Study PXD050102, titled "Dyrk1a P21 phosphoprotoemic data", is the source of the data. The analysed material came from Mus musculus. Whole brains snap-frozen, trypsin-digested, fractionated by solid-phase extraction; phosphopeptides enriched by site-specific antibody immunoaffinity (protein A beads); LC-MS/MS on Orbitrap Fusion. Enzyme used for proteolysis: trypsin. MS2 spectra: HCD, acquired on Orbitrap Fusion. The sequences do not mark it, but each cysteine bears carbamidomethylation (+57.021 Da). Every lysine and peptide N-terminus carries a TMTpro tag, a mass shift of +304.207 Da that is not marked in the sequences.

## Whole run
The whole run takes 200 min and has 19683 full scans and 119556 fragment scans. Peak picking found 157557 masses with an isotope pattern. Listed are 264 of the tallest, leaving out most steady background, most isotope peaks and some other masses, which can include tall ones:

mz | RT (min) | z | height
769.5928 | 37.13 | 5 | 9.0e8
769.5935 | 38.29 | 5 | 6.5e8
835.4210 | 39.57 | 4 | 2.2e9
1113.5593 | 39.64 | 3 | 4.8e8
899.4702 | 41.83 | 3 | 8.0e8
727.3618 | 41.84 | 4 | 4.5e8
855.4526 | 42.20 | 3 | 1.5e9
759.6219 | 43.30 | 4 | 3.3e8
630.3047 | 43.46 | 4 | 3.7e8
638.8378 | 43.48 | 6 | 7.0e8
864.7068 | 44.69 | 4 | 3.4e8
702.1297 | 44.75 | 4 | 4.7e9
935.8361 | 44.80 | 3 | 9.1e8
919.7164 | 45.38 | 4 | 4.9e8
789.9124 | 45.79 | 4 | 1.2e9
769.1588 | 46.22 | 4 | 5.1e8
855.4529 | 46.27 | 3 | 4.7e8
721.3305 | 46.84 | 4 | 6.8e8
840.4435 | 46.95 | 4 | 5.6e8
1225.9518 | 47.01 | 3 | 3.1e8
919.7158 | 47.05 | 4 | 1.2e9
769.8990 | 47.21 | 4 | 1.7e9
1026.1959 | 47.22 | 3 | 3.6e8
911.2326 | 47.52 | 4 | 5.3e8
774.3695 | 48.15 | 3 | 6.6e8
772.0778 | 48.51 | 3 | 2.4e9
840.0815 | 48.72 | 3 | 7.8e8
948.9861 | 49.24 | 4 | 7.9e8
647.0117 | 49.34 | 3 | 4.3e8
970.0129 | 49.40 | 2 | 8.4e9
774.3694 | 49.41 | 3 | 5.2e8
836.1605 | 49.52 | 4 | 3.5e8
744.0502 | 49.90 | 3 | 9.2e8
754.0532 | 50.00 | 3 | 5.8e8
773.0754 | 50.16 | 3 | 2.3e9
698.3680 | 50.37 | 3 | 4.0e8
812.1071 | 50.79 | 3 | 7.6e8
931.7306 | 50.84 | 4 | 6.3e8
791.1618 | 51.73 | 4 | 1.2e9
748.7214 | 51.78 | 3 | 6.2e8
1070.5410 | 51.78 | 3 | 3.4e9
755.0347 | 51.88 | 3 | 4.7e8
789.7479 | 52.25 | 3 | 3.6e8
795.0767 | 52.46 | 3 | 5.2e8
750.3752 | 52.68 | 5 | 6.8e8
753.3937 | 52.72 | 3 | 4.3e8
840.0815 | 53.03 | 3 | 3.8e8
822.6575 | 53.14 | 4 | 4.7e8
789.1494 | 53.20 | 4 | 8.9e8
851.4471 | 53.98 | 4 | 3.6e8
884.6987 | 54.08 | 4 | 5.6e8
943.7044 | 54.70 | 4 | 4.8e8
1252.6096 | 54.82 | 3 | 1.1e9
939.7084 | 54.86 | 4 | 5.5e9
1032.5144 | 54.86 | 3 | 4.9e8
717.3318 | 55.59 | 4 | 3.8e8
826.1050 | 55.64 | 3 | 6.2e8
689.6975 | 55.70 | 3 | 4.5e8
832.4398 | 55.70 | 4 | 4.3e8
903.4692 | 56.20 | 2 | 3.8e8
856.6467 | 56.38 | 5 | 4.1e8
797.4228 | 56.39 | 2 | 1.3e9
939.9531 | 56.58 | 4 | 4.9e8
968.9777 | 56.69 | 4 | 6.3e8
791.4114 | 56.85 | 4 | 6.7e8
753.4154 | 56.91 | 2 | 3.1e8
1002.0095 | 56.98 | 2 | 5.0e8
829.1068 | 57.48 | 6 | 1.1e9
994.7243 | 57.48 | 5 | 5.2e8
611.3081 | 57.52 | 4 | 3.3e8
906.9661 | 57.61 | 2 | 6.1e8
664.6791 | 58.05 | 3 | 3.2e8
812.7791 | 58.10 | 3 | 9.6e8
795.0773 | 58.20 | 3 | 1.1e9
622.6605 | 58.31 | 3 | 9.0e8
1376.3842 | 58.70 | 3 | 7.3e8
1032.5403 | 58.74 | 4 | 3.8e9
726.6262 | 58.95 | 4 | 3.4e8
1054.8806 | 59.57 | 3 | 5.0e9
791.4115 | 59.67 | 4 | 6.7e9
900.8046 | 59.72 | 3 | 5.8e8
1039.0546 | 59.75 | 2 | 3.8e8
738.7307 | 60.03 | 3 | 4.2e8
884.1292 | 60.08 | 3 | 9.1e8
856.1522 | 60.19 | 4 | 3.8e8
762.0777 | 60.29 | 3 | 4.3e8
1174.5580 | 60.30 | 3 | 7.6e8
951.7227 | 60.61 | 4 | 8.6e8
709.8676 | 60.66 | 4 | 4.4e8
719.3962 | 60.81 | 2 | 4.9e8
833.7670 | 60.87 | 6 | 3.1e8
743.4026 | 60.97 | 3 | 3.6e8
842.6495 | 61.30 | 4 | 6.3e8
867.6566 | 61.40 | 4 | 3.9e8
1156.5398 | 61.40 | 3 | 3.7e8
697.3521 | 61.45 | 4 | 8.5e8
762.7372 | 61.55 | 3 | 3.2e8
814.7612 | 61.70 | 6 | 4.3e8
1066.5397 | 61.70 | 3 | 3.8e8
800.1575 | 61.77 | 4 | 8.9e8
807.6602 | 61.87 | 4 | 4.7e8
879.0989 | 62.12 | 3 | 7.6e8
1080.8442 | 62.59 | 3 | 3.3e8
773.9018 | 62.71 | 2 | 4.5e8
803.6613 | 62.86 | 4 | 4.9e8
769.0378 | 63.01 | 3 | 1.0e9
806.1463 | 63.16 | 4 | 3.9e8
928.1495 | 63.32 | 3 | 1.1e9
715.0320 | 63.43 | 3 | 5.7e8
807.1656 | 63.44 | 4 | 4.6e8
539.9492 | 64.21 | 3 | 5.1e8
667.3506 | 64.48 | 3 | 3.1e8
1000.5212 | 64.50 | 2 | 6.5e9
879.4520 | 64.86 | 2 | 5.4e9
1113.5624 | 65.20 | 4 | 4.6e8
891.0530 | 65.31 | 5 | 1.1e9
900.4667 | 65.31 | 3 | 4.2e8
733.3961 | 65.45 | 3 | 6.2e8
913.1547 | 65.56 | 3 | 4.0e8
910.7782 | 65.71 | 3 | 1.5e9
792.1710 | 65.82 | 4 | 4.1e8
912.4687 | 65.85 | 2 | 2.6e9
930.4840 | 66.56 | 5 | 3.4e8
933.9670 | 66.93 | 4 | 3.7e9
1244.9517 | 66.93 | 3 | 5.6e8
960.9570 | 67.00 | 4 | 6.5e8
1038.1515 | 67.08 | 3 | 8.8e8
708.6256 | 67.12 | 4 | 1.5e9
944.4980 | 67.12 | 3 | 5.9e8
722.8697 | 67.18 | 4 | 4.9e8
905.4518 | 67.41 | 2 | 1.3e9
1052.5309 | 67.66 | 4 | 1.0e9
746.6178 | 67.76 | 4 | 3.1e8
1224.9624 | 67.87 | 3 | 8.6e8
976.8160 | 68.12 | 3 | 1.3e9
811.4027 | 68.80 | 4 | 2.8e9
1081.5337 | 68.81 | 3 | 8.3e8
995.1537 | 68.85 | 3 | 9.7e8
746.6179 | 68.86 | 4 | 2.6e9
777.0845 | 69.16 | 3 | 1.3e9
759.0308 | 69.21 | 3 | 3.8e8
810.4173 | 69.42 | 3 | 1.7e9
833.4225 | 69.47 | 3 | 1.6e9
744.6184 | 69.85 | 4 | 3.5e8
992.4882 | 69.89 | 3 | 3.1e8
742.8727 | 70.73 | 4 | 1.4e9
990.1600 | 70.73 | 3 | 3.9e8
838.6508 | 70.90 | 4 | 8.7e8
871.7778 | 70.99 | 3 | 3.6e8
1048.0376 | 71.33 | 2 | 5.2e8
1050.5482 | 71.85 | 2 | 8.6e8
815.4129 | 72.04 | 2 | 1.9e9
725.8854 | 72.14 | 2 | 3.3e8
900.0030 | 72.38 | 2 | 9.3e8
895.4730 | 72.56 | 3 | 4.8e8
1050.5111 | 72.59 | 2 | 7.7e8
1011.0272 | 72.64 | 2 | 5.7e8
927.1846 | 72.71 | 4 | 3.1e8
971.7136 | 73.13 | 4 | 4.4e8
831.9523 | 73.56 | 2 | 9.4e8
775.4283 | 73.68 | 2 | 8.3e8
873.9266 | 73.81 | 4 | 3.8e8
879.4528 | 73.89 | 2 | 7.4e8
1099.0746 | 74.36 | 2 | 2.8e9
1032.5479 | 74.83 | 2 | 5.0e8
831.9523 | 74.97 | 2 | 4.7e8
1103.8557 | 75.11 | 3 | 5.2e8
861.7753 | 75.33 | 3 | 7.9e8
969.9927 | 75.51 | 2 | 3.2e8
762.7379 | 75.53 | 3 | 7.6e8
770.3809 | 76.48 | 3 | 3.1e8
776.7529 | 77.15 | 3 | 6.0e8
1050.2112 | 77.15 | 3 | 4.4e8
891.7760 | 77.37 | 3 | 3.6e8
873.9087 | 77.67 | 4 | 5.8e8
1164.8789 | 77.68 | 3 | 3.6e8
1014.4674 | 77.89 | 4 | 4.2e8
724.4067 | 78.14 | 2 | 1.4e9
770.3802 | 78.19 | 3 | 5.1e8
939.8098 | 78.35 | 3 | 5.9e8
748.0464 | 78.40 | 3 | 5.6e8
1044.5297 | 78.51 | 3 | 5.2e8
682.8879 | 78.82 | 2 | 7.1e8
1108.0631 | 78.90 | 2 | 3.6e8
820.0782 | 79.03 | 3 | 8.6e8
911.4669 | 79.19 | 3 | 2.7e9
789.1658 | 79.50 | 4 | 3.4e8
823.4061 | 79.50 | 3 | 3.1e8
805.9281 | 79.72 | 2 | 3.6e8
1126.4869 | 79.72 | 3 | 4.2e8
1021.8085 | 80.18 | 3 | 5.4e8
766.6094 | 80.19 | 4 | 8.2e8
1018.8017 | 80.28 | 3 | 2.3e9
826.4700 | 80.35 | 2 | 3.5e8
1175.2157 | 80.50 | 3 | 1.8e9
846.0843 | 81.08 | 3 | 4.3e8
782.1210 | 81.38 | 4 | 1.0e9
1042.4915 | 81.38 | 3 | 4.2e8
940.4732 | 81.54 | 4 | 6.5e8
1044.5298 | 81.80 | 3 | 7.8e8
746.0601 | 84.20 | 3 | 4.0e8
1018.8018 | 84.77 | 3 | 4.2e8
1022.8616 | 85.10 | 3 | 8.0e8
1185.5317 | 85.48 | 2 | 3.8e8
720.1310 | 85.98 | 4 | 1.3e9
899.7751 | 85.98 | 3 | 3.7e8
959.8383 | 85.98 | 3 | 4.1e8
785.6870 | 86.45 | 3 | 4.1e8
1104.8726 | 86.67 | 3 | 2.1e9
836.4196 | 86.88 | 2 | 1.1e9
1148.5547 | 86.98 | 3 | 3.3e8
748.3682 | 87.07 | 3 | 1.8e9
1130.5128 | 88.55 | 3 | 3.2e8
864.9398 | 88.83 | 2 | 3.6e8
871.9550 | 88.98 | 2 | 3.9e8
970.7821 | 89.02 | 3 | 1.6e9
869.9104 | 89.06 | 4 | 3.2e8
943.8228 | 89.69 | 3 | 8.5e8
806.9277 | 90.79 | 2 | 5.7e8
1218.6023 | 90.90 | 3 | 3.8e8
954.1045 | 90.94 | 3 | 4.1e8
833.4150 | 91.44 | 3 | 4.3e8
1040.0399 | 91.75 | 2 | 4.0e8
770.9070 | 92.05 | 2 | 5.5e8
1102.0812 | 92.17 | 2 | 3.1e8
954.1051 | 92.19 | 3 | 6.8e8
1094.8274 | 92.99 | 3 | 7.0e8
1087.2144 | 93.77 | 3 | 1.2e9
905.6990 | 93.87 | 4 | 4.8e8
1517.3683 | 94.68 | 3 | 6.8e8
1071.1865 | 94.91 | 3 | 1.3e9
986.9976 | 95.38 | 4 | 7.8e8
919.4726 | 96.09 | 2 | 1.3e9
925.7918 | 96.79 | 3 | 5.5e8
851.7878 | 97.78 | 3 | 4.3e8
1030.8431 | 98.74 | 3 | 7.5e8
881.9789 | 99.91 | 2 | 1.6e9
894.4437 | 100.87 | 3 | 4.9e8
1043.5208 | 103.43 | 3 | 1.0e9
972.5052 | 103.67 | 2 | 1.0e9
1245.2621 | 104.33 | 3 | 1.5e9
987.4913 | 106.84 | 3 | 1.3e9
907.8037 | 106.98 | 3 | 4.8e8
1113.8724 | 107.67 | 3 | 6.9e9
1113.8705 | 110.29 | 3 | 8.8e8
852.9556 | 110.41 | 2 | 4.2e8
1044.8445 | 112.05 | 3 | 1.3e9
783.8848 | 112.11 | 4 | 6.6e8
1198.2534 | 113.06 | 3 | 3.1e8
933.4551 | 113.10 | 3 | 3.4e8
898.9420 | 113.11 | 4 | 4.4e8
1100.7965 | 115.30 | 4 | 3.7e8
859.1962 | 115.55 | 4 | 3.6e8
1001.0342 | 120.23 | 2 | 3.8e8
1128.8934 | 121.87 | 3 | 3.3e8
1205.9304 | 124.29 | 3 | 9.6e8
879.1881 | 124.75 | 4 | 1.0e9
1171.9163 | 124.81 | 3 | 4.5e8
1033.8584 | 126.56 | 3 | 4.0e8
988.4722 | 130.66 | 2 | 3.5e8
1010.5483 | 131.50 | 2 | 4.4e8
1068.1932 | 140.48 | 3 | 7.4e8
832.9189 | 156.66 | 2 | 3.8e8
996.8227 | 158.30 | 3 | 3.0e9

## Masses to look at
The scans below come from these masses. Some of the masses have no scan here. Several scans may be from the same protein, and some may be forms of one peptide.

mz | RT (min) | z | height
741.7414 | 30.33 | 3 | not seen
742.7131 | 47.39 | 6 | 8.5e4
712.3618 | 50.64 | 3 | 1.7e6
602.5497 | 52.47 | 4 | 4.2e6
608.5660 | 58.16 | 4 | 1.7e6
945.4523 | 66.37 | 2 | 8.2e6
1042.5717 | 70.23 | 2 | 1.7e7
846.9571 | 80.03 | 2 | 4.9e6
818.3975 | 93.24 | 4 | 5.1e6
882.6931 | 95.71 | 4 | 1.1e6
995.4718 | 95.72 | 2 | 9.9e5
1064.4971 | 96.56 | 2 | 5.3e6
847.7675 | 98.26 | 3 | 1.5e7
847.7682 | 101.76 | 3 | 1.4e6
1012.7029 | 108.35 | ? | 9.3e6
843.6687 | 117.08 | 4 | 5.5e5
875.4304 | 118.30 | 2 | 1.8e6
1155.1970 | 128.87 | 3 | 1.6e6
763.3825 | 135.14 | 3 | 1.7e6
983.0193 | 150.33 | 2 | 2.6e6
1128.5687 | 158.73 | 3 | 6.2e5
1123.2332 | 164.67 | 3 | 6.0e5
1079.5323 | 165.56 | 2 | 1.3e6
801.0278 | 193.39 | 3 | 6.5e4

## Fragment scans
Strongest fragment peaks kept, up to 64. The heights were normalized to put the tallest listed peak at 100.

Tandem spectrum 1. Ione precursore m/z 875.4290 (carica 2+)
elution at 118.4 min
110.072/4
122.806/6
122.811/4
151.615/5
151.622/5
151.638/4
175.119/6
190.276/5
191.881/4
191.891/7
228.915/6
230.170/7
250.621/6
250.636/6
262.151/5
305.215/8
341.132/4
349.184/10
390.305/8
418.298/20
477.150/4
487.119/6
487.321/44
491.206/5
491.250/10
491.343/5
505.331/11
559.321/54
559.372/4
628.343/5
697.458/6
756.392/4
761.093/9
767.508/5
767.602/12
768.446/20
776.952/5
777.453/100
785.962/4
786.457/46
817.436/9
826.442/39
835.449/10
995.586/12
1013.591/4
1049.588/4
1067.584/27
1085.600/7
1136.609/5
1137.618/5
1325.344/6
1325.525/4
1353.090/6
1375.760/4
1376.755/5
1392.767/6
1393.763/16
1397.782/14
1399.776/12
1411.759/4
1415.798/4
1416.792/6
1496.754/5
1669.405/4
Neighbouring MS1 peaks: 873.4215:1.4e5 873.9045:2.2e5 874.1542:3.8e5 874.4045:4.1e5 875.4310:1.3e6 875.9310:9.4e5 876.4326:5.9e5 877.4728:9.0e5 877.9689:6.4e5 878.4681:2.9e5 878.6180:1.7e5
Peak identities: 175.119 [y1 +R], 262.151 [y2 +S], 349.184 [y3 +S], 559.321 [y5 +PL], 418.298 [b1 +L], 628.343 [y6-H3PO4], 1067.584 [y10-H3PO4], 487.321 [b2-H3PO4], 697.458 [b4-H3PO4], 390.305 [a1], 826.442 [precursor-H3PO4++], 305.215 [tag ion]
Matches:
* LS(ph)PLTQS(ph)PLSSR, probability 98%
From: Protein turtle homolog B (Igsf9b, E9PZ19)

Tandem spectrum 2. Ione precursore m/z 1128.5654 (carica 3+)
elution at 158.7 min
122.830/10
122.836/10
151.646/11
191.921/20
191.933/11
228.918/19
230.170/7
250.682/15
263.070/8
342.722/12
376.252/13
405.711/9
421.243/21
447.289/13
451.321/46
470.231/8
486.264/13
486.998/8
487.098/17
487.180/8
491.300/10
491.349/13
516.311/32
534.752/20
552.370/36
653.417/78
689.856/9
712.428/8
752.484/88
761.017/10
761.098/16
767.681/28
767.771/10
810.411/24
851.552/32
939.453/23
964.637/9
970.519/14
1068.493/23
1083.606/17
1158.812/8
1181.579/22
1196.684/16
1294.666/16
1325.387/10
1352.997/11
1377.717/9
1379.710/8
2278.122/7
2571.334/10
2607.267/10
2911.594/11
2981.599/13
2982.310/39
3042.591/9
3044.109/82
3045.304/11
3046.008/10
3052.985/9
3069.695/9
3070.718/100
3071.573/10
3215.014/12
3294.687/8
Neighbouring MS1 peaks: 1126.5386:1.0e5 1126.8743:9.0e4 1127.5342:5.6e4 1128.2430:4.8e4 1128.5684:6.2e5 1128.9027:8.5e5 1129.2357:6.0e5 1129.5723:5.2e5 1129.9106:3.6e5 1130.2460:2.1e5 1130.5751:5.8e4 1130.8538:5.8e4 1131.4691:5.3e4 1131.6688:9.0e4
Peak identities: 451.321 [y1 +K], 552.370 [y2 +T], 653.417 [y3 +T], 752.484 [y4 +V], 851.552 [y5 +V], 964.637 [y6 +L], 376.252 [b1 +A], 447.289 [b2 +A], 810.411 [b5 +S(ph)PV], 939.453 [b6 +E], 1068.493 [b7 +E], 1181.579 [b8 +L], 1294.666 [b9 +L], 516.311 [b3-H3PO4], 712.428 [b5-H3PO4], 970.519 [b7-H3PO4], 1083.606 [b8-H3PO4], 1196.684 [b9-H3PO4], 263.070 [int. DM(ox)]
Matches:
* AAS(ph)PVEELLTMEDEGNSDM(ox)LVVTTK, probability 65%
* AAS(ph)PVEELLTM(ox)EDEGNSDMLVVTTK, probability 25%
Same sequence; the site is what is uncertain.
From: Tax1-binding protein 1 homolog (Tax1bp1, Q3UKC1)

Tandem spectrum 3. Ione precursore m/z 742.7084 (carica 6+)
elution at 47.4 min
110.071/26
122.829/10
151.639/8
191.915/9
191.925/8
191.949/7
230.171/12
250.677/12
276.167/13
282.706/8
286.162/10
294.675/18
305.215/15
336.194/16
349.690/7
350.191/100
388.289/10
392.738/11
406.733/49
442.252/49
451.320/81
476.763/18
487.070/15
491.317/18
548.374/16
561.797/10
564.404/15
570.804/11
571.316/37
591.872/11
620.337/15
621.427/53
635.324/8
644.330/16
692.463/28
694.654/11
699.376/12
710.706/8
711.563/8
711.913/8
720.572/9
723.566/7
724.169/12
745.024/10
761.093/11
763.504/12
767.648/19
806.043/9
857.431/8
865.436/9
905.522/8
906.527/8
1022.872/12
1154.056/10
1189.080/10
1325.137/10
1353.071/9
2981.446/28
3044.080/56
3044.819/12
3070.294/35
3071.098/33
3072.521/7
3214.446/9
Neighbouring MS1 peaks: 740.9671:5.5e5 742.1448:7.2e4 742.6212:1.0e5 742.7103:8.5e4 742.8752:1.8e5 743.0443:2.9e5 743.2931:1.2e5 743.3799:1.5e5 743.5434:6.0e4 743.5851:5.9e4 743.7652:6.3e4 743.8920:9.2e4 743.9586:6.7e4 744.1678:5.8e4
Peak identities: 451.320 [y1 +K], 564.404 [y2 +L], 282.706 [y2++], 621.427 [y3 +G], 692.463 [y4 +A], 763.504 [y5 +A], 571.316 [b2 +EH], 286.162 [b2++], 699.376 [b3 +Q], 350.191 [b3++], 406.733 [b4++ +L], 442.252 [b5++ +A], 476.763 [b6-H3PO4++], 570.804 [b8-H3PO4++], 635.324 [b9-H3PO4++], 110.071 [imm. H], 305.215 [tag ion]
Matches:
* EHQLAS(ph)STEPASSSRPPSQPPVPRPEHCEGAAAGLK, probability 80%
* EHQLASS(ph)TEPASSSRPPSQPPVPRPEHCEGAAAGLK, probability 5%
* none of these, probability 15%
Same sequence; the site is what is uncertain.
From: Protein ZNRD2 (Znrd2, P56873)

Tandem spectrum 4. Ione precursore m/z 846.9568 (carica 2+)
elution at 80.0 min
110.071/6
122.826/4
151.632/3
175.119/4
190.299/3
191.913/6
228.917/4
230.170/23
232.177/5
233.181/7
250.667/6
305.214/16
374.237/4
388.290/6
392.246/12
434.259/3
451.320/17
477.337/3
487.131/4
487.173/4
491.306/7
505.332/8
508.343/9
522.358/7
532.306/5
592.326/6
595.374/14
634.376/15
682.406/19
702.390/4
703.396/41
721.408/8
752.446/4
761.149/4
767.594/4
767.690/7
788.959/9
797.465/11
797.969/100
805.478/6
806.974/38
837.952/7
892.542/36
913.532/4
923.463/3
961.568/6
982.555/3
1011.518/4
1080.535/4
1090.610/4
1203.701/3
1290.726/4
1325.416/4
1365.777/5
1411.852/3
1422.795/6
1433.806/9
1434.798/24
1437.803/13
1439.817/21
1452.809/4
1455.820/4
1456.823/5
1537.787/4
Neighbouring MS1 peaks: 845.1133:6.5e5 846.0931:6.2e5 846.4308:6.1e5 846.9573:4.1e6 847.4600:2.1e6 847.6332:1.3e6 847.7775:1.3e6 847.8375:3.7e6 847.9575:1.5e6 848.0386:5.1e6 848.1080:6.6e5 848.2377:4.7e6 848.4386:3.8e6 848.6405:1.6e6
Peak identities: 451.320 [y1 +K], 508.343 [y2 +G], 595.374 [y3 +S], 682.406 [y4 +S], 892.542 [y6 +PL], 392.246 [b1 +S], 505.332 [b2 +L], 634.376 [b3 +E], 1011.518 [b6 +S(ph)PL], 961.568 [y7-H3PO4], 1090.610 [y8-H3PO4], 1203.701 [y9-H3PO4], 703.396 [b4-H3PO4], 913.532 [b6-H3PO4], 1080.535 [b7-H2O], 477.337 [a2], 797.969 [precursor-H3PO4++], 837.952 [precursor-H2O++], 305.214 [tag ion]
Matches:
* SLES(ph)PLSSGK, probability 99%
From: Protein turtle homolog B (Igsf9b, E9PZ19)

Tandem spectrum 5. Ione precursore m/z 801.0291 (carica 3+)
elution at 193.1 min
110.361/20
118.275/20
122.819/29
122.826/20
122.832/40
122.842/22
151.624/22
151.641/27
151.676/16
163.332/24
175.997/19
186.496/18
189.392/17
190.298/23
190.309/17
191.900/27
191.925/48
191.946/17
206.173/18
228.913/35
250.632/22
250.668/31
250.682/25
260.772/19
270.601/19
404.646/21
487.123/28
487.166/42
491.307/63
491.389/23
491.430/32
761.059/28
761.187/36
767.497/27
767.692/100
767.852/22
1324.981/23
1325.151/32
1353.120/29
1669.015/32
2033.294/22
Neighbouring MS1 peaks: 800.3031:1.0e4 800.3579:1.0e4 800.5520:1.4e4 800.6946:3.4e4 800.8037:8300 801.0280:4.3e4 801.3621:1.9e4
Peak identities: -
Matches: unidentified

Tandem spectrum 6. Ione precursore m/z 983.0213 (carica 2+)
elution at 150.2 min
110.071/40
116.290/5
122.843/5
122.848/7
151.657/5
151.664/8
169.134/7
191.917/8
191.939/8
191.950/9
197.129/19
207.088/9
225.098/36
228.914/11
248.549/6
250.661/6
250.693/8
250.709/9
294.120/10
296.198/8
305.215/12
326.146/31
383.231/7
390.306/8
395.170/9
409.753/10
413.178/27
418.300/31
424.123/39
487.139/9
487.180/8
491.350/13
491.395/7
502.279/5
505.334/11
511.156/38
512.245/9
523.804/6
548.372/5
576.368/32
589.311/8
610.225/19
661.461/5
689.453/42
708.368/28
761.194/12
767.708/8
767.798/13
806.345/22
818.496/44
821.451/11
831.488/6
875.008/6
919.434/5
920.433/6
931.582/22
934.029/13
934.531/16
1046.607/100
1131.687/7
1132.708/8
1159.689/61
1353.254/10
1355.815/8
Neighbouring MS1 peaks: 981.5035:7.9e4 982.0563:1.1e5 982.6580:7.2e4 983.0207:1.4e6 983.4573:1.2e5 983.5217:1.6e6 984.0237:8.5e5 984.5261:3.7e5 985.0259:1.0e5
Peak identities: 424.123 [y3 +HS(ph)T], 511.156 [y4 +S], 610.225 [y5 +V], 806.345 [y7 +PV], 919.434 [y8 +I], 418.300 [b1 +L], 505.334 [b2 +S], 576.368 [b3 +A], 689.453 [b4 +I], 818.496 [b5 +E], 931.582 [b6 +I], 1046.607 [b7 +D], 1159.689 [b8 +I], 1355.815 [b10 +PV], 326.146 [y3-H3PO4], 413.178 [y4-H3PO4], 512.245 [y5-H3PO4], 708.368 [y7-H3PO4], 821.451 [y8-H3PO4], 390.306 [a1], 548.372 [a3], 661.461 [a4], 934.029 [precursor-H3PO4++], 169.134 [int. PV-CO], 197.129 [int. PV], 207.088 [int. SH-H2O], 225.098 [int. SH], 296.198 [int. PVV], 383.231 [int. PVVS], 110.071 [imm. H], 305.215 [tag ion], 920.433 [y8 M+1], 934.531 [precursor-H3PO4++ M+1]
Matches:
* LSAIEIDIPVVSHS(ph)T, probability 85%
* LSAIEIDIPVVSHST(ph), probability 10%
Same sequence; the site is what is uncertain.
From: Claudin-12 (Cldn12, Q9ET43)

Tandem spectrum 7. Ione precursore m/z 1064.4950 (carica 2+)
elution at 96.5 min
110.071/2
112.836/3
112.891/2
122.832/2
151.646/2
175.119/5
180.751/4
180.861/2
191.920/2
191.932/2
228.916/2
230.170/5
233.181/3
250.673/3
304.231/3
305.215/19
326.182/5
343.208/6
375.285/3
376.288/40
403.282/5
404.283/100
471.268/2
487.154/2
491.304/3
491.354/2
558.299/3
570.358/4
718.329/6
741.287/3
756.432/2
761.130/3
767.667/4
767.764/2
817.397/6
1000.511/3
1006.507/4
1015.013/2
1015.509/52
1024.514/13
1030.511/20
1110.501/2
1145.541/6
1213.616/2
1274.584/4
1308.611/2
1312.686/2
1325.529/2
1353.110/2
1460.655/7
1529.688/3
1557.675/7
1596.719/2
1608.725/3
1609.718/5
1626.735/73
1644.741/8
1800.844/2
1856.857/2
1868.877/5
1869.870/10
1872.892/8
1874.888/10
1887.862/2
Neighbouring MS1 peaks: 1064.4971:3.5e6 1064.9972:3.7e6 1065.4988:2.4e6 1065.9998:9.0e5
Peak identities: 175.119 [y1 +R], 343.208 [y3 +PA], 471.268 [y4 +Q], 558.299 [y5 +S], 718.329 [y6 +C], 817.397 [y7 +V], 1030.511 [y9 +NV], 1145.541 [y10 +D], 1274.584 [y11 +E], 1460.655 [y12 +W], 404.283 [b1 +V], 326.182 [y3-NH3], 1529.688 [y13-H3PO4], 1626.735 [y14-H3PO4], 570.358 [b3-H3PO4], 756.432 [b4-H3PO4], 1000.511 [b6-H3PO4], 1213.616 [b8-H3PO4], 1312.686 [b9-H3PO4], 376.288 [a1], 1015.509 [precursor-H3PO4++], 305.215 [tag ion]
Matches:
* VPS(ph)WEDNVVCSQPAR, probability 99%
From: Tax1-binding protein 1 homolog (Tax1bp1, Q3UKC1)

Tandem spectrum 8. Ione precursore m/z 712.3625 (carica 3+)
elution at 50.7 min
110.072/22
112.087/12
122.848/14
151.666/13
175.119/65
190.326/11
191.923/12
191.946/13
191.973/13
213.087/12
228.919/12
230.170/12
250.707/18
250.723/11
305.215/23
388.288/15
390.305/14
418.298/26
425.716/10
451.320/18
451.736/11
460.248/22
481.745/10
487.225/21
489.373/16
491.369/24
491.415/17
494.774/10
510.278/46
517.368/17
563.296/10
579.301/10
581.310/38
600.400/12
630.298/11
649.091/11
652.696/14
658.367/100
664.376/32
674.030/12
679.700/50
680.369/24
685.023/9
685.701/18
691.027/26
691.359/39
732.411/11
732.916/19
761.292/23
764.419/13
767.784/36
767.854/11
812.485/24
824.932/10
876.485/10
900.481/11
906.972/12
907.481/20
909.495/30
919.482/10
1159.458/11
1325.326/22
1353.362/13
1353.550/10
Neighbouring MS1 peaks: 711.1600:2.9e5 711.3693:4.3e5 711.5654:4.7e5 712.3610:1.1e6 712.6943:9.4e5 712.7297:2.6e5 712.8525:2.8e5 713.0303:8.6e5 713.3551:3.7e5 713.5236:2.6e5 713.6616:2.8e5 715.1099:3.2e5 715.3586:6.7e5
Peak identities: 175.119 [y1 +R], 510.278 [y4 +PTH], 630.298 [y10++], 418.298 [b1 +I], 517.368 [b2 +V], 876.485 [b5 +M(ox)PD], 579.301 [y5-H3PO4], 919.482 [y8-H3PO4], 460.248 [y8-H3PO4++], 581.310 [y10-H3PO4++], 600.400 [b3-CH4SO], 812.485 [b5-CH4SO], 764.419 [b11-H3PO4++], 390.305 [a1], 489.373 [a2], 679.700 [precursor-H3PO4+++], 691.027 [precursor-CH4SO+++], 110.072 [imm. H], 112.087 [imm. R-NH3], 305.215 [tag ion], 691.359 [precursor-CH4SO+++ M+1]
Matches:
* IVM(ox)PDLEPSRS(ph)PTHR, probability 70%
* none of these, probability 30%
From: NK-tumor recognition protein (Nktr, P30415), if the peptide is right

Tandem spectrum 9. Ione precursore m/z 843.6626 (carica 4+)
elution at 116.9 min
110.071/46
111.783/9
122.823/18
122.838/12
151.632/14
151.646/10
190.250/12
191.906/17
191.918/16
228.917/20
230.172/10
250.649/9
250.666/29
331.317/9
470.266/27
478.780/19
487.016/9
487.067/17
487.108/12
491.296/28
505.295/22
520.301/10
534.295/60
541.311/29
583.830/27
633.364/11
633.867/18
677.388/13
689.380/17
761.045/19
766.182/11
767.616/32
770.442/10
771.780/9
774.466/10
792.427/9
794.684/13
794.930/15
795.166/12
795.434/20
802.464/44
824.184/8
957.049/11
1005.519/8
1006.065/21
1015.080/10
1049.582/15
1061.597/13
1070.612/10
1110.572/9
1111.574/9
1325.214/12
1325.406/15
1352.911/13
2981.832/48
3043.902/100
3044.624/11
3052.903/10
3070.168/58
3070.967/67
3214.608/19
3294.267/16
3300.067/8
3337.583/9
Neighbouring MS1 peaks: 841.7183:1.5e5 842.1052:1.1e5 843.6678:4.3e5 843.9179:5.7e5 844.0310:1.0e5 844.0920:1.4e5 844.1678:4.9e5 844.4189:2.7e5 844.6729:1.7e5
Peak identities: 505.295 [b2 +AE], 689.380 [b4 +PS], 802.464 [b5 +L], 470.266 [b6++ +H], 534.295 [b7++ +Q], 583.830 [b8++ +V], 633.364 [b9++ +V], 541.311 [y5-H3PO4], 1049.582 [b7-H2O], 1015.080 [b16-H3PO4++], 774.466 [a5], 110.071 [imm. H]
Matches:
* AEPSLHQVVLQPSRLS(ph)PLTQS(ph)PLSS(ph)R, probability 15%
* AEPSLHQVVLQPSRLS(ph)PLTQS(ph)PLS(ph)SR, probability 10%
* none of these, probability 75%
Same sequence; the site is what is uncertain.
From: Protein turtle homolog B (Igsf9b, E9PZ19), if the peptide is right

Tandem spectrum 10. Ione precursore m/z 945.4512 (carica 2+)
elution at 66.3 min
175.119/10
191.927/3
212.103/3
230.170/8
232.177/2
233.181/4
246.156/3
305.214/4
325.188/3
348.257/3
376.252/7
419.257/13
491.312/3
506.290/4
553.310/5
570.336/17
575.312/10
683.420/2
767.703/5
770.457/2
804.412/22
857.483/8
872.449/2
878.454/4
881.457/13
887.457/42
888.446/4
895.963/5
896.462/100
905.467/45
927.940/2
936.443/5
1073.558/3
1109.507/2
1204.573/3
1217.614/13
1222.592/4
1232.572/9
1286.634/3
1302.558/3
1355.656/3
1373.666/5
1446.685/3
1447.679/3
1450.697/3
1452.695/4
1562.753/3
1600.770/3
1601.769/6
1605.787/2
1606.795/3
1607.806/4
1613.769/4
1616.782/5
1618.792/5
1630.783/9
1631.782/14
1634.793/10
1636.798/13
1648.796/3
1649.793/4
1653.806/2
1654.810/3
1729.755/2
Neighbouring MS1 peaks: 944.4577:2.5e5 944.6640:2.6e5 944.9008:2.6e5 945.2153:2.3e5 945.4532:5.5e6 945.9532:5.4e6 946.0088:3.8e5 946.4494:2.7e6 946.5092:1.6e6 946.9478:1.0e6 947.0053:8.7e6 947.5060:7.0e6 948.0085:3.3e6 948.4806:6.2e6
Peak identities: 175.119 [y1 +R], 246.156 [y2 +A], 570.336 [y5 +PNL], 683.420 [y6 +L], 770.457 [y7 +S], 857.483 [y8 +S], 1073.558 [y10 +SE], 1217.614 [y12 +GS], 419.257 [b1 +N], 506.290 [b2 +S], 553.310 [y5-NH3], 1286.634 [y13-H3PO4], 1373.666 [y14-H3PO4], 575.312 [b3-H3PO4], 1109.507 [b9-H3PO4], 1222.592 [b10-H3PO4], 1302.558 [b10-H2O], 896.462 [precursor-H3PO4++], 936.443 [precursor-H2O++], 212.103 [int. PN], 325.188 [int. LPN], 305.214 [tag ion]
Matches:
* NSS(ph)GSSESSLPNLAR, probability 98%
From: AP2-associated protein kinase 1 (Aak1, Q3UHJ0)

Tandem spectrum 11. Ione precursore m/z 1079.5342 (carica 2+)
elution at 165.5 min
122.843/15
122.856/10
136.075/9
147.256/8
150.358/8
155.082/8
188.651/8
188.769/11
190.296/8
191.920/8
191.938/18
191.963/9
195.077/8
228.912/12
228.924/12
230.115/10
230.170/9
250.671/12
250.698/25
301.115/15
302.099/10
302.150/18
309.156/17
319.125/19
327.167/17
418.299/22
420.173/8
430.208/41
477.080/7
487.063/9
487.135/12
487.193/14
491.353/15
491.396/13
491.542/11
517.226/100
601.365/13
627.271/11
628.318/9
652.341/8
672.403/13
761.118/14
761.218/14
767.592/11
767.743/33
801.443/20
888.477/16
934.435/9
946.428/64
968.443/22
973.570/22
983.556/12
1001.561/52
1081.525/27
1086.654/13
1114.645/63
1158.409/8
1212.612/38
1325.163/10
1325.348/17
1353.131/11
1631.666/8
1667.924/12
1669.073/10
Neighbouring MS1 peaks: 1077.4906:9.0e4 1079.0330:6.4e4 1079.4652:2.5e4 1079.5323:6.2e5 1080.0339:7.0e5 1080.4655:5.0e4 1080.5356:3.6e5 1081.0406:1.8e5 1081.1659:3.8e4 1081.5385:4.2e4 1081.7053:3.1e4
Peak identities: 319.125 [y3 +QGD], 420.173 [y4 +T], 517.226 [y5 +P], 946.428 [y9], 418.299 [b1 +L], 1212.612 [b9], 301.115 [y3-H2O], 302.099 [y3-NH3], 627.271 [y6-H2O], 601.365 [b4-H3PO4], 672.403 [b5-H3PO4], 801.443 [b6-H3PO4], 888.477 [b7-H3PO4], 968.443 [b7-H2O], 1001.561 [b8-H3PO4], 1081.525 [b8-H2O], 1114.645 [b9-H3PO4], 155.082 [int. PG], 230.115 [int. TQ], 302.150 [int. PGF], 309.156 [int. QPT-H2O], 327.167 [int. QPT], 430.208 [int. PGFQ]
Matches:
* LGGS(ph)AESLIPGFQPTQGD, probability 99%
From: AP2-associated protein kinase 1 (Aak1, Q3UHJ0)

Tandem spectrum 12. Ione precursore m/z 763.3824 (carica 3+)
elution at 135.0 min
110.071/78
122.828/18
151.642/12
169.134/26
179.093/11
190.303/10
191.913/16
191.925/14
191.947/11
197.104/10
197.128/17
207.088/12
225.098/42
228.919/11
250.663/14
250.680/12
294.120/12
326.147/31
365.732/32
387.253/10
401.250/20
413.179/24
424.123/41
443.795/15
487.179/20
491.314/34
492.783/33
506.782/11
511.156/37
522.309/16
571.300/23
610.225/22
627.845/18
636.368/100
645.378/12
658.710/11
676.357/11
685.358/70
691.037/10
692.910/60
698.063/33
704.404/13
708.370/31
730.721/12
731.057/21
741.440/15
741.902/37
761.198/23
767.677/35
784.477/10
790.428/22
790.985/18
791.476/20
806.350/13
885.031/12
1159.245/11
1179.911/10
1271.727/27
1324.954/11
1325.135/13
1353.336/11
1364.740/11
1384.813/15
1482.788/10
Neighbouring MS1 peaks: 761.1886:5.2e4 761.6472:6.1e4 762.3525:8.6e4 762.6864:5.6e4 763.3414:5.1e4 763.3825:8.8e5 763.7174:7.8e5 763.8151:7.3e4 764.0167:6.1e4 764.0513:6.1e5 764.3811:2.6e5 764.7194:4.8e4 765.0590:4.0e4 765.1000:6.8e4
Peak identities: 424.123 [y3 +HS(ph)T], 511.156 [y4 +S], 610.225 [y5 +V], 806.350 [y7 +PV], 506.782 [b6++], 571.300 [b7++ +E], 627.845 [b8++ +I], 685.358 [b9++ +D], 1482.788 [b10 +I], 741.902 [b10++], 790.428 [b11++ +P], 326.147 [y3-H3PO4], 413.179 [y4-H3PO4], 708.370 [y7-H3PO4], 365.732 [b4-H3PO4++], 401.250 [b5-H3PO4++], 522.309 [b7-H3PO4++], 1271.727 [b9-H3PO4], 636.368 [b9-H3PO4++], 676.357 [b9-H2O++], 1384.813 [b10-H3PO4], 692.910 [b10-H3PO4++], 741.440 [b11-H3PO4++], 790.985 [b12-H3PO4++], 730.721 [precursor-H3PO4+++], 169.134 [int. PV-CO], 197.104 [int. SH-CO], 197.128 [int. PV], 207.088 [int. SH-H2O], 225.098 [int. SH], 110.071 [imm. H], 731.057 [precursor-H3PO4+++ M+1]
Matches:
* SRLS(ph)AIEIDIPVVSHS(ph)T, probability 45%
* S(ph)RLSAIEIDIPVVSHS(ph)T, probability 40%
* none of these, probability 15%
Same sequence; the site is what is uncertain.
From: Claudin-12 (Cldn12, Q9ET43)

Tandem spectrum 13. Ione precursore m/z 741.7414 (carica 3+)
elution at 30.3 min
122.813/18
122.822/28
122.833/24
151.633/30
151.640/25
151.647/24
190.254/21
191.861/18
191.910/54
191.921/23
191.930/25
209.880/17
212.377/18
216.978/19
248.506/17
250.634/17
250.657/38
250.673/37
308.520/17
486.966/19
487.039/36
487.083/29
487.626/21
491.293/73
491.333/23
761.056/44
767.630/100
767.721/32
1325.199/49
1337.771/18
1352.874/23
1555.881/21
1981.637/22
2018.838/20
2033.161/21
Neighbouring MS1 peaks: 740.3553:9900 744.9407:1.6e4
Peak identities: -
Matches: unassigned

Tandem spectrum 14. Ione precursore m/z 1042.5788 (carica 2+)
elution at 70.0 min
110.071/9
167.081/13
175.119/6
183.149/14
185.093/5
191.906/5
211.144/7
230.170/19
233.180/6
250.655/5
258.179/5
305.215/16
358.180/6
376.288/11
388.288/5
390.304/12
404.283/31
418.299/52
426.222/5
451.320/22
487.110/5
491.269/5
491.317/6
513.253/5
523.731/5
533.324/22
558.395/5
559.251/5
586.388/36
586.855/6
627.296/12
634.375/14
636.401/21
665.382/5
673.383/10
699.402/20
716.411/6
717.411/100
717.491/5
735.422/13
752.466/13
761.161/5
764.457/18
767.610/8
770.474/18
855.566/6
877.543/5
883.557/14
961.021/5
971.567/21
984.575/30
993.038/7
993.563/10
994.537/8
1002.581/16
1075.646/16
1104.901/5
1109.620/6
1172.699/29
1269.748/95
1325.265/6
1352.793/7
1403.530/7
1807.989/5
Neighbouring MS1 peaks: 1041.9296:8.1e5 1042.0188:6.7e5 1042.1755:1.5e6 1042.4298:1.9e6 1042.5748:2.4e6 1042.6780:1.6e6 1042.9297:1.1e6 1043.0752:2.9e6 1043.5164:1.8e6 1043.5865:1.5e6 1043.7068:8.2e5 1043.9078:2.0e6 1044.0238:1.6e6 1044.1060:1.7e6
Peak identities: 451.320 [y1 +K], 636.401 [y3 +GQ], 764.457 [y4 +Q], 877.543 [y5 +I], 1075.646 [y7 +PT], 1172.699 [y8 +P], 586.855 [y8++], 1269.748 [y9 +P], 404.283 [b1 +V], 533.324 [b2 +Q(deam)], 1352.793 [y10-H2O], 717.411 [b4-H3PO4], 1109.620 [b8-H3PO4], 376.288 [a1], 305.215 [tag ion]
Matches:
* VQ(deam)T(ph)TPPPTIQGQK, probability 85%
* none of these, probability 15%
From: AP2-associated protein kinase 1 (Aak1, Q3UHJ0)

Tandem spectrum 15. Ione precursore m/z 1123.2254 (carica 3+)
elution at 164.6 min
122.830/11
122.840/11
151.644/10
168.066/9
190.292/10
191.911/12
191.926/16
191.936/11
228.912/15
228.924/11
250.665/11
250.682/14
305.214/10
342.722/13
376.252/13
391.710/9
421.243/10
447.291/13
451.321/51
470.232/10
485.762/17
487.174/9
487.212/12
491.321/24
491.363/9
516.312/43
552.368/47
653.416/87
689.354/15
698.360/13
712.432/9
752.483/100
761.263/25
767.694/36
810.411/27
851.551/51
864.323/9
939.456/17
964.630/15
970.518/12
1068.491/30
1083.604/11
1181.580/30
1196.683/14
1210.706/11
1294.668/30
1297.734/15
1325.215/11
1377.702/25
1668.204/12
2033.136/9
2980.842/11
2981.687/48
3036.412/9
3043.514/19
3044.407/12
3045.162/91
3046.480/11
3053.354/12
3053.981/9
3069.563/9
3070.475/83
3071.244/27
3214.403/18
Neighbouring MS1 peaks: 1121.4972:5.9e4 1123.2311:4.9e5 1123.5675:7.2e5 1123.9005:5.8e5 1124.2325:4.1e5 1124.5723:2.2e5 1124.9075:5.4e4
Peak identities: 451.321 [y1 +K], 552.368 [y2 +T], 653.416 [y3 +T], 752.483 [y4 +V], 851.551 [y5 +V], 964.630 [y6 +L], 1210.706 [y8 +DM], 1297.734 [y9 +S], 1377.702 [y22++], 376.252 [b1 +A], 447.291 [b2 +A], 810.411 [b5 +S(ph)PV], 939.456 [b6 +E], 1068.491 [b7 +E], 1181.580 [b8 +L], 1294.668 [b9 +L], 516.312 [b3-H3PO4], 712.432 [b5-H3PO4], 970.518 [b7-H3PO4], 1083.604 [b8-H3PO4], 1196.683 [b9-H3PO4], 305.214 [tag ion]
Matches:
* AAS(ph)PVEELLTMEDEGNSDMLVVTTK, probability 99%
From: Tax1-binding protein 1 homolog (Tax1bp1, Q3UKC1)

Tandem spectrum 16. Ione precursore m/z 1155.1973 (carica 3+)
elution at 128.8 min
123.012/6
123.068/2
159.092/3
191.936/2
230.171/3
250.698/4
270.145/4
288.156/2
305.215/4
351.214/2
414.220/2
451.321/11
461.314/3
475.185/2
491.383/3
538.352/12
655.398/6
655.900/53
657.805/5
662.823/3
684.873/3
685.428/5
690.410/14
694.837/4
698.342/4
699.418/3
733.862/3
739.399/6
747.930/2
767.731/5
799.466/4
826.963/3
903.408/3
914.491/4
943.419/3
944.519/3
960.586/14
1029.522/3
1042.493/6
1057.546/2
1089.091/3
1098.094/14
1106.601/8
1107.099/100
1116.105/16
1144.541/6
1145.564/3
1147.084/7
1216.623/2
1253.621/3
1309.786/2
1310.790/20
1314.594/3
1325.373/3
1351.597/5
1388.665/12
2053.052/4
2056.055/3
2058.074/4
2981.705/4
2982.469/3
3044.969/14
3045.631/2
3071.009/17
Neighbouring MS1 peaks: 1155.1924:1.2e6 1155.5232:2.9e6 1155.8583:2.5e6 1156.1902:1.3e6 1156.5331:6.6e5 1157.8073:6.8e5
Peak identities: 451.321 [y1 +K], 538.352 [y2 +S], 685.428 [y3 +F], 799.466 [y4 +N], 914.491 [y5 +D], 1029.522 [y6 +D], 1144.541 [y7 +D], 1388.665 [y9 +PF], 694.837 [y9++], 943.419 [b5], 1042.493 [b6 +V], 1314.594 [b9 +SNA], 944.519 [b6-H3PO4], 1216.623 [b9-H3PO4], 159.092 [imm. W], 305.215 [tag ion]
Matches:
* TS(ph)QQNVSNASEGSTWNPFDDDNFSK, probability 70%
* T(ph)SQQNVSNASEGSTWNPFDDDNFSK, probability 30%
Same sequence; the site is what is uncertain.
From: AP2-associated protein kinase 1 (Aak1, Q3UHJ0)

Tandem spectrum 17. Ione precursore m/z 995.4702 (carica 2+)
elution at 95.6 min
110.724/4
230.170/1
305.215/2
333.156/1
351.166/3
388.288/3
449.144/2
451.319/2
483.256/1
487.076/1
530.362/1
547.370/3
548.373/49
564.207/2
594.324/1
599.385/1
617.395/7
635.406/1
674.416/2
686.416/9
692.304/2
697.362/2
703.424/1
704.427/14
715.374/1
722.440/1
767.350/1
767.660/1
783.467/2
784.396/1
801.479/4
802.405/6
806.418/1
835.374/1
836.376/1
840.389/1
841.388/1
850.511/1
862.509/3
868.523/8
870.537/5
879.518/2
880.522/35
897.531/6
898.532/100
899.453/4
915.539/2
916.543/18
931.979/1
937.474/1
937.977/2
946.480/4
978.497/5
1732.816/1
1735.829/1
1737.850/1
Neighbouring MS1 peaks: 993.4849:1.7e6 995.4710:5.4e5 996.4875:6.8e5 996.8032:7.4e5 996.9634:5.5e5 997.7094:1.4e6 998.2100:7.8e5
Peak identities: 806.418 [y7-H3PO4], 946.480 [precursor-H3PO4++], 305.215 [tag ion]
Matches:
* STMLAYDAS(ph)SIQYR, probability 20%
* STMLAYDASS(ph)IQYR, probability 20%
* STMLAY(ph)DASSIQYR, probability 10%
* none of these, probability 50%
Same sequence; the site is what is uncertain.
From: Gamma-aminobutyric acid receptor subunit beta-2 (Gabrb2, P63137), if the peptide is right

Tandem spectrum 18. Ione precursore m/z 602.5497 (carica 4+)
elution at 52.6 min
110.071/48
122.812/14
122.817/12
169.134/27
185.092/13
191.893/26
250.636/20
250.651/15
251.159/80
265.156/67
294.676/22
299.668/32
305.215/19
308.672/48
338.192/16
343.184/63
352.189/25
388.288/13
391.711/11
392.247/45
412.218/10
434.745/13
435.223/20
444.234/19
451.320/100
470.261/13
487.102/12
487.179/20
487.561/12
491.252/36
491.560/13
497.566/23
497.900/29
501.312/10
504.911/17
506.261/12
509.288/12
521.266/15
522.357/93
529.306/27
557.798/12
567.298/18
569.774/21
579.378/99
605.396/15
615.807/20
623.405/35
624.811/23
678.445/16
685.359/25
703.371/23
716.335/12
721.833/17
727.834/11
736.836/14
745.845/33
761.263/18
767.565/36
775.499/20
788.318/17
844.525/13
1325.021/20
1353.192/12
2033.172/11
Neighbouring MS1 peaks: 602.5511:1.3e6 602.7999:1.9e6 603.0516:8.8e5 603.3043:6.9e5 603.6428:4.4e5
Peak identities: 451.320 [y1 +K], 392.247 [b1 +S], 305.215 [tag ion]
Matches:
* SVPTVDSGNEDDDSSFK, probability 35%
* none of these, probability 65%
From: Eukaryotic translation initiation factor 5B (Eif5b, Q05D44), if the peptide is right

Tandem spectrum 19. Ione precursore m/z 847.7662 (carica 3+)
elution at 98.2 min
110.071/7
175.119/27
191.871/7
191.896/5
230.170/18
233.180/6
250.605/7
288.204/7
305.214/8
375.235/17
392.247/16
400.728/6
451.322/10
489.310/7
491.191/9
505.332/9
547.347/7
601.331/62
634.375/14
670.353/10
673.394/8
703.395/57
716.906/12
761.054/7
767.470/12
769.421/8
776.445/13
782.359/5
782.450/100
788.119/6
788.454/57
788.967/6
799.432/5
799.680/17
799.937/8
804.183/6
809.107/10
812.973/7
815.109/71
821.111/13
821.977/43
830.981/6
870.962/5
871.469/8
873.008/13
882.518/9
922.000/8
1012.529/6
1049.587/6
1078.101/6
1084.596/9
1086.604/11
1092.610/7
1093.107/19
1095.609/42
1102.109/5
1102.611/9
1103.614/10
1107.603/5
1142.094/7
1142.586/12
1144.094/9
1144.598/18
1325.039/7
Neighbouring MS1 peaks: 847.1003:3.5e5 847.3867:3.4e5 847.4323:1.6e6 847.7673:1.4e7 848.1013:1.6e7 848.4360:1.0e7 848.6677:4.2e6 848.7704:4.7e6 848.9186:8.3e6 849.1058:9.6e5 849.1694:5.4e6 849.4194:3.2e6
Relative to scan 4, the neutral mass is about 848.38 Da heavier. Recurring here: that scan's b1, b2 and b3.
Peak identities: 175.119 [y1 +R], 288.204 [y2 +I], 375.235 [y3 +S], 601.331 [y5 +PE], 870.962 [y13++], 392.247 [b1 +S], 505.332 [b2 +L], 634.375 [b3 +E], 670.353 [y6-H3PO4], 769.421 [y7-H3PO4], 673.394 [y10-H3PO4++], 716.906 [y11-H3PO4++], 821.977 [y13-H3PO4++], 703.395 [b4-H3PO4], 788.967 [b10-H3PO4++], 922.000 [b12-H3PO4++], 815.109 [precursor-H3PO4+++], 305.214 [tag ion], 871.469 [y13++ M+1]
Matches:
* SLES(ph)PLSSGKVS(ph)PESIR, probability 99%
From: Protein turtle homolog B (Igsf9b, E9PZ19)

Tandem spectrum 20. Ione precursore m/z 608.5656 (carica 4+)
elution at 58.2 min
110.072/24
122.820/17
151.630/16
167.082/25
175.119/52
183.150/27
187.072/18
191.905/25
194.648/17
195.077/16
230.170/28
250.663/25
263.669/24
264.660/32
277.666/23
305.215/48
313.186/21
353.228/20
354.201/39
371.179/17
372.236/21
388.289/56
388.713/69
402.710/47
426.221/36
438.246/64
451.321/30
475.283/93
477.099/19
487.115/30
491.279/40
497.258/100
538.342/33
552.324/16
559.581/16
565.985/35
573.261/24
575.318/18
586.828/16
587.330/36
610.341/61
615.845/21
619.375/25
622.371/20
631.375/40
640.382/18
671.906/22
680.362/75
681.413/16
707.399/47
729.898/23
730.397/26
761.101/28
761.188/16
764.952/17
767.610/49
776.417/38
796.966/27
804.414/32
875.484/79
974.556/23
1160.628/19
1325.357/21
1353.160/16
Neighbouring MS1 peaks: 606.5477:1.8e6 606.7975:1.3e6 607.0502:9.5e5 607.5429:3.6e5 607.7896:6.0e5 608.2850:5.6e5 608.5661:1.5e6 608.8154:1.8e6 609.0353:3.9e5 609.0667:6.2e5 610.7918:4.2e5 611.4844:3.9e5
Peak identities: 175.119 [y1 +R], 426.221 [y3 +NH], 497.258 [y4 +A], 610.341 [y5 +L], 707.399 [y6 +P], 354.201 [y6++], 573.261 [b2 +TS(ph)], 587.330 [b5++ +PAK], 615.845 [b6++ +G], 680.362 [b7++ +E], 729.898 [b8++ +V], 776.417 [y7-H3PO4], 388.713 [y7-H3PO4++], 875.484 [y8-H3PO4], 438.246 [y8-H3PO4++], 974.556 [y9-H3PO4], 1160.628 [y11-H3PO4], 796.966 [y12-H3PO4++], 475.283 [b2-H3PO4], 538.342 [b5-H3PO4++], 631.375 [b7-H3PO4++], 187.072 [int. GE], 619.375 [int. KGE], 110.072 [imm. H], 305.215 [tag ion], 730.397 [b8++ M+1]
Matches:
* TS(ph)PAKGEVVS(ph)PLANHR, probability 70%
* T(ph)SPAKGEVVS(ph)PLANHR, probability 25%
Same sequence; the site is what is uncertain.
From: NK-tumor recognition protein (Nktr, P30415)

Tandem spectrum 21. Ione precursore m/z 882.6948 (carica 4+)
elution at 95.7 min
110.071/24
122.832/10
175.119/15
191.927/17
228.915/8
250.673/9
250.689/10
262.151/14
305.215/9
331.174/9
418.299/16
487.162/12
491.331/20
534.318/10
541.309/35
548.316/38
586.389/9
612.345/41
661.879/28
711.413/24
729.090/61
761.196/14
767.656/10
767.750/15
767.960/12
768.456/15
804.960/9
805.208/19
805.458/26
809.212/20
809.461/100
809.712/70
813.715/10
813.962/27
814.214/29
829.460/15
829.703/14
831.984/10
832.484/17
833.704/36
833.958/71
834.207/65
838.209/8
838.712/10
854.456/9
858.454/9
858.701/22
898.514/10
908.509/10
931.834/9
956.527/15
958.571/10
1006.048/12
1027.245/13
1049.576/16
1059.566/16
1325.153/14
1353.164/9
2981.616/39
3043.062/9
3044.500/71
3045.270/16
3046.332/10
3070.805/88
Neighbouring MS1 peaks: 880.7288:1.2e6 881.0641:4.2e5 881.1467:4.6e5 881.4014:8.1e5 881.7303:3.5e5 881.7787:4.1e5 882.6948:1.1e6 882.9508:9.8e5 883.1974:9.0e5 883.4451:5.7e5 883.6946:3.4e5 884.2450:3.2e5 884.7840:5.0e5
Peak identities: 175.119 [y1 +R], 262.151 [y2 +S], 958.571 [b6], 548.316 [b7++ +H], 612.345 [b8++ +Q], 661.879 [b9++ +V], 711.413 [b10++ +V], 767.960 [b11++ +L], 831.984 [b12++ +Q], 331.174 [y3-H3PO4], 541.309 [y5-H3PO4], 110.071 [imm. H], 305.215 [tag ion], 768.456 [b11++ M+1], 832.484 [b12++ M+1]
Matches:
* RAEPSLHQVVLQPSRLS(ph)PLTQS(ph)PLS(ph)SR, probability 45%
* RAEPSLHQVVLQPS(ph)RLSPLTQS(ph)PLS(ph)SR, probability 15%
* RAEPSLHQVVLQPSRLSPLT(ph)QS(ph)PLS(ph)SR, probability 10%
* RAEPSLHQVVLQPS(ph)RLS(ph)PLTQSPLS(ph)SR, probability 5%
* none of these, probability 25%
Same sequence; the site is what is uncertain.
From: Protein turtle homolog B (Igsf9b, E9PZ19), if the peptide is right

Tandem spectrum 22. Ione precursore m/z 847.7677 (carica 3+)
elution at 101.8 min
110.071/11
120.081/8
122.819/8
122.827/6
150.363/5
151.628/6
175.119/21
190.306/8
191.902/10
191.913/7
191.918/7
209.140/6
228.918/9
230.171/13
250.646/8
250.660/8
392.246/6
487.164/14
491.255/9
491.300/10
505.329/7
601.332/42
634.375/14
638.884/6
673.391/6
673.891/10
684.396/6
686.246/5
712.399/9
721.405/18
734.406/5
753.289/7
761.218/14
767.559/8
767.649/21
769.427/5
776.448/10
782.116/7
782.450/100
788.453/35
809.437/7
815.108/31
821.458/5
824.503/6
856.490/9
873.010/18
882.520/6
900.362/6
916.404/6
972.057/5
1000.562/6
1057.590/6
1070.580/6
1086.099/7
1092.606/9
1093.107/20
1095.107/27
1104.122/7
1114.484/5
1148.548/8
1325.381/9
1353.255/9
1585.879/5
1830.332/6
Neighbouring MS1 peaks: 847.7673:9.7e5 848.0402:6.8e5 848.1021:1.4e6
Same precursor as scan 19, but 4 min later. A modification may sit on another residue here, which would move the fragments between the two sites. The peaks in common include scan 19's b1, b2, b3, y1 and y5.
Peak identities: 175.119 [y1 +R], 601.332 [y5], 392.246 [b1 +S], 505.329 [b2 +L], 634.375 [b3 +E], 721.405 [b4 +S], 769.427 [y7-H3PO4], 673.391 [y10-H3PO4++], 1000.562 [b7-H3PO4], 815.108 [precursor-H3PO4+++], 673.891 [y10-H3PO4++ M+1]
Matches:
* SLESPLS(ph)SGKVS(ph)PESIR, probability 75%
* SLESPLS(ph)S(ph)GKVSPESIR, probability 20%
Same sequence; the site is what is uncertain.
From: Protein turtle homolog B (Igsf9b, E9PZ19)

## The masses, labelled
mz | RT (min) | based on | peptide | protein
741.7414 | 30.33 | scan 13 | unknown | -
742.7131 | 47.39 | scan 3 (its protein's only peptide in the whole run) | EHQLAS(ph)STEPASSSRPPSQPPVPRPEHCEGAAAGLK (site uncertain) | Znrd2 (rests on one peptide)
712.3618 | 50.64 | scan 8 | IVM(ox)PDLEPSRS(ph)PTHR (uncertain) | Nktr, if the peptide is right
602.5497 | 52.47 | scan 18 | SVPTVDSGNEDDDSSFK (only a guess) | Eif5b, if the peptide is right
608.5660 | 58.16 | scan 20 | TS(ph)PAKGEVVS(ph)PLANHR (site uncertain) | Nktr
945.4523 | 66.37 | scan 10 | NSS(ph)GSSESSLPNLAR | Aak1
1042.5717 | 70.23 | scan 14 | VQ(deam)T(ph)TPPPTIQGQK | Aak1
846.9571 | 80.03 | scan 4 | SLES(ph)PLSSGK | Igsf9b
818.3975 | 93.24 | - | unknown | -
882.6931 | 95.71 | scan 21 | RAEPSLHQVVLQPSRLS(ph)PLTQS(ph)PLS(ph)SR (only a guess) | Igsf9b, if the peptide is right
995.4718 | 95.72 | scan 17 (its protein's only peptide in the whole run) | STMLAYDAS(ph)SIQYR (only a guess) | Gabrb2, if the peptide is right (rests on one peptide)
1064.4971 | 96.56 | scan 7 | VPS(ph)WEDNVVCSQPAR | Tax1bp1
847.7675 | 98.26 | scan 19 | SLES(ph)PLSSGKVS(ph)PESIR | Igsf9b
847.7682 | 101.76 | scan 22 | SLESPLS(ph)SGKVS(ph)PESIR (site uncertain) | Igsf9b
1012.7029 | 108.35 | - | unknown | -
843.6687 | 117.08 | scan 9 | AEPSLHQVVLQPSRLS(ph)PLTQS(ph)PLSS(ph)R (only a guess) | Igsf9b, if the peptide is right
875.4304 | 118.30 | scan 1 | LS(ph)PLTQS(ph)PLSSR | Igsf9b
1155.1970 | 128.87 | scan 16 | TS(ph)QQNVSNASEGSTWNPFDDDNFSK (site uncertain) | Aak1
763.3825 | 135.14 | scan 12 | SRLS(ph)AIEIDIPVVSHS(ph)T (site uncertain) | Cldn12
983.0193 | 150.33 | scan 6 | LSAIEIDIPVVSHS(ph)T (site uncertain) | Cldn12
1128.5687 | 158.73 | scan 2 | AAS(ph)PVEELLTMEDEGNSDM(ox)LVVTTK (site uncertain) | Tax1bp1
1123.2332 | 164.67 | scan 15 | AAS(ph)PVEELLTMEDEGNSDMLVVTTK | Tax1bp1
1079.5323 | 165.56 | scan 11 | LGGS(ph)AESLIPGFQPTQGD | Aak1
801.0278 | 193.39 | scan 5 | unknown | -

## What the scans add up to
- Scans 1, 4, 19 and 22: 3 peptides of Protein turtle homolog B (Igsf9b, E9PZ19). These scans cover residues 772-788 and 1201-1212 of its 1328 residues. Scans 9 and 21 may belong here too.
- Scans 2, 7 and 15: 2 peptides of Tax1-binding protein 1 homolog (Tax1bp1, Q3UKC1). These scans cover residues 122-146 and 691-705 of its 814 residues.
- Scans 6 and 12: 2 peptides of Claudin-12 (Cldn12, Q9ET43). These scans cover residues 228-244 of its 244 residues.
- Scans 10, 11, 14 and 16: 4 peptides of AP2-associated protein kinase 1 (Aak1, Q3UHJ0). These scans cover residues 601-613, 679-703, 726-743 and 934-948 of its 959 residues.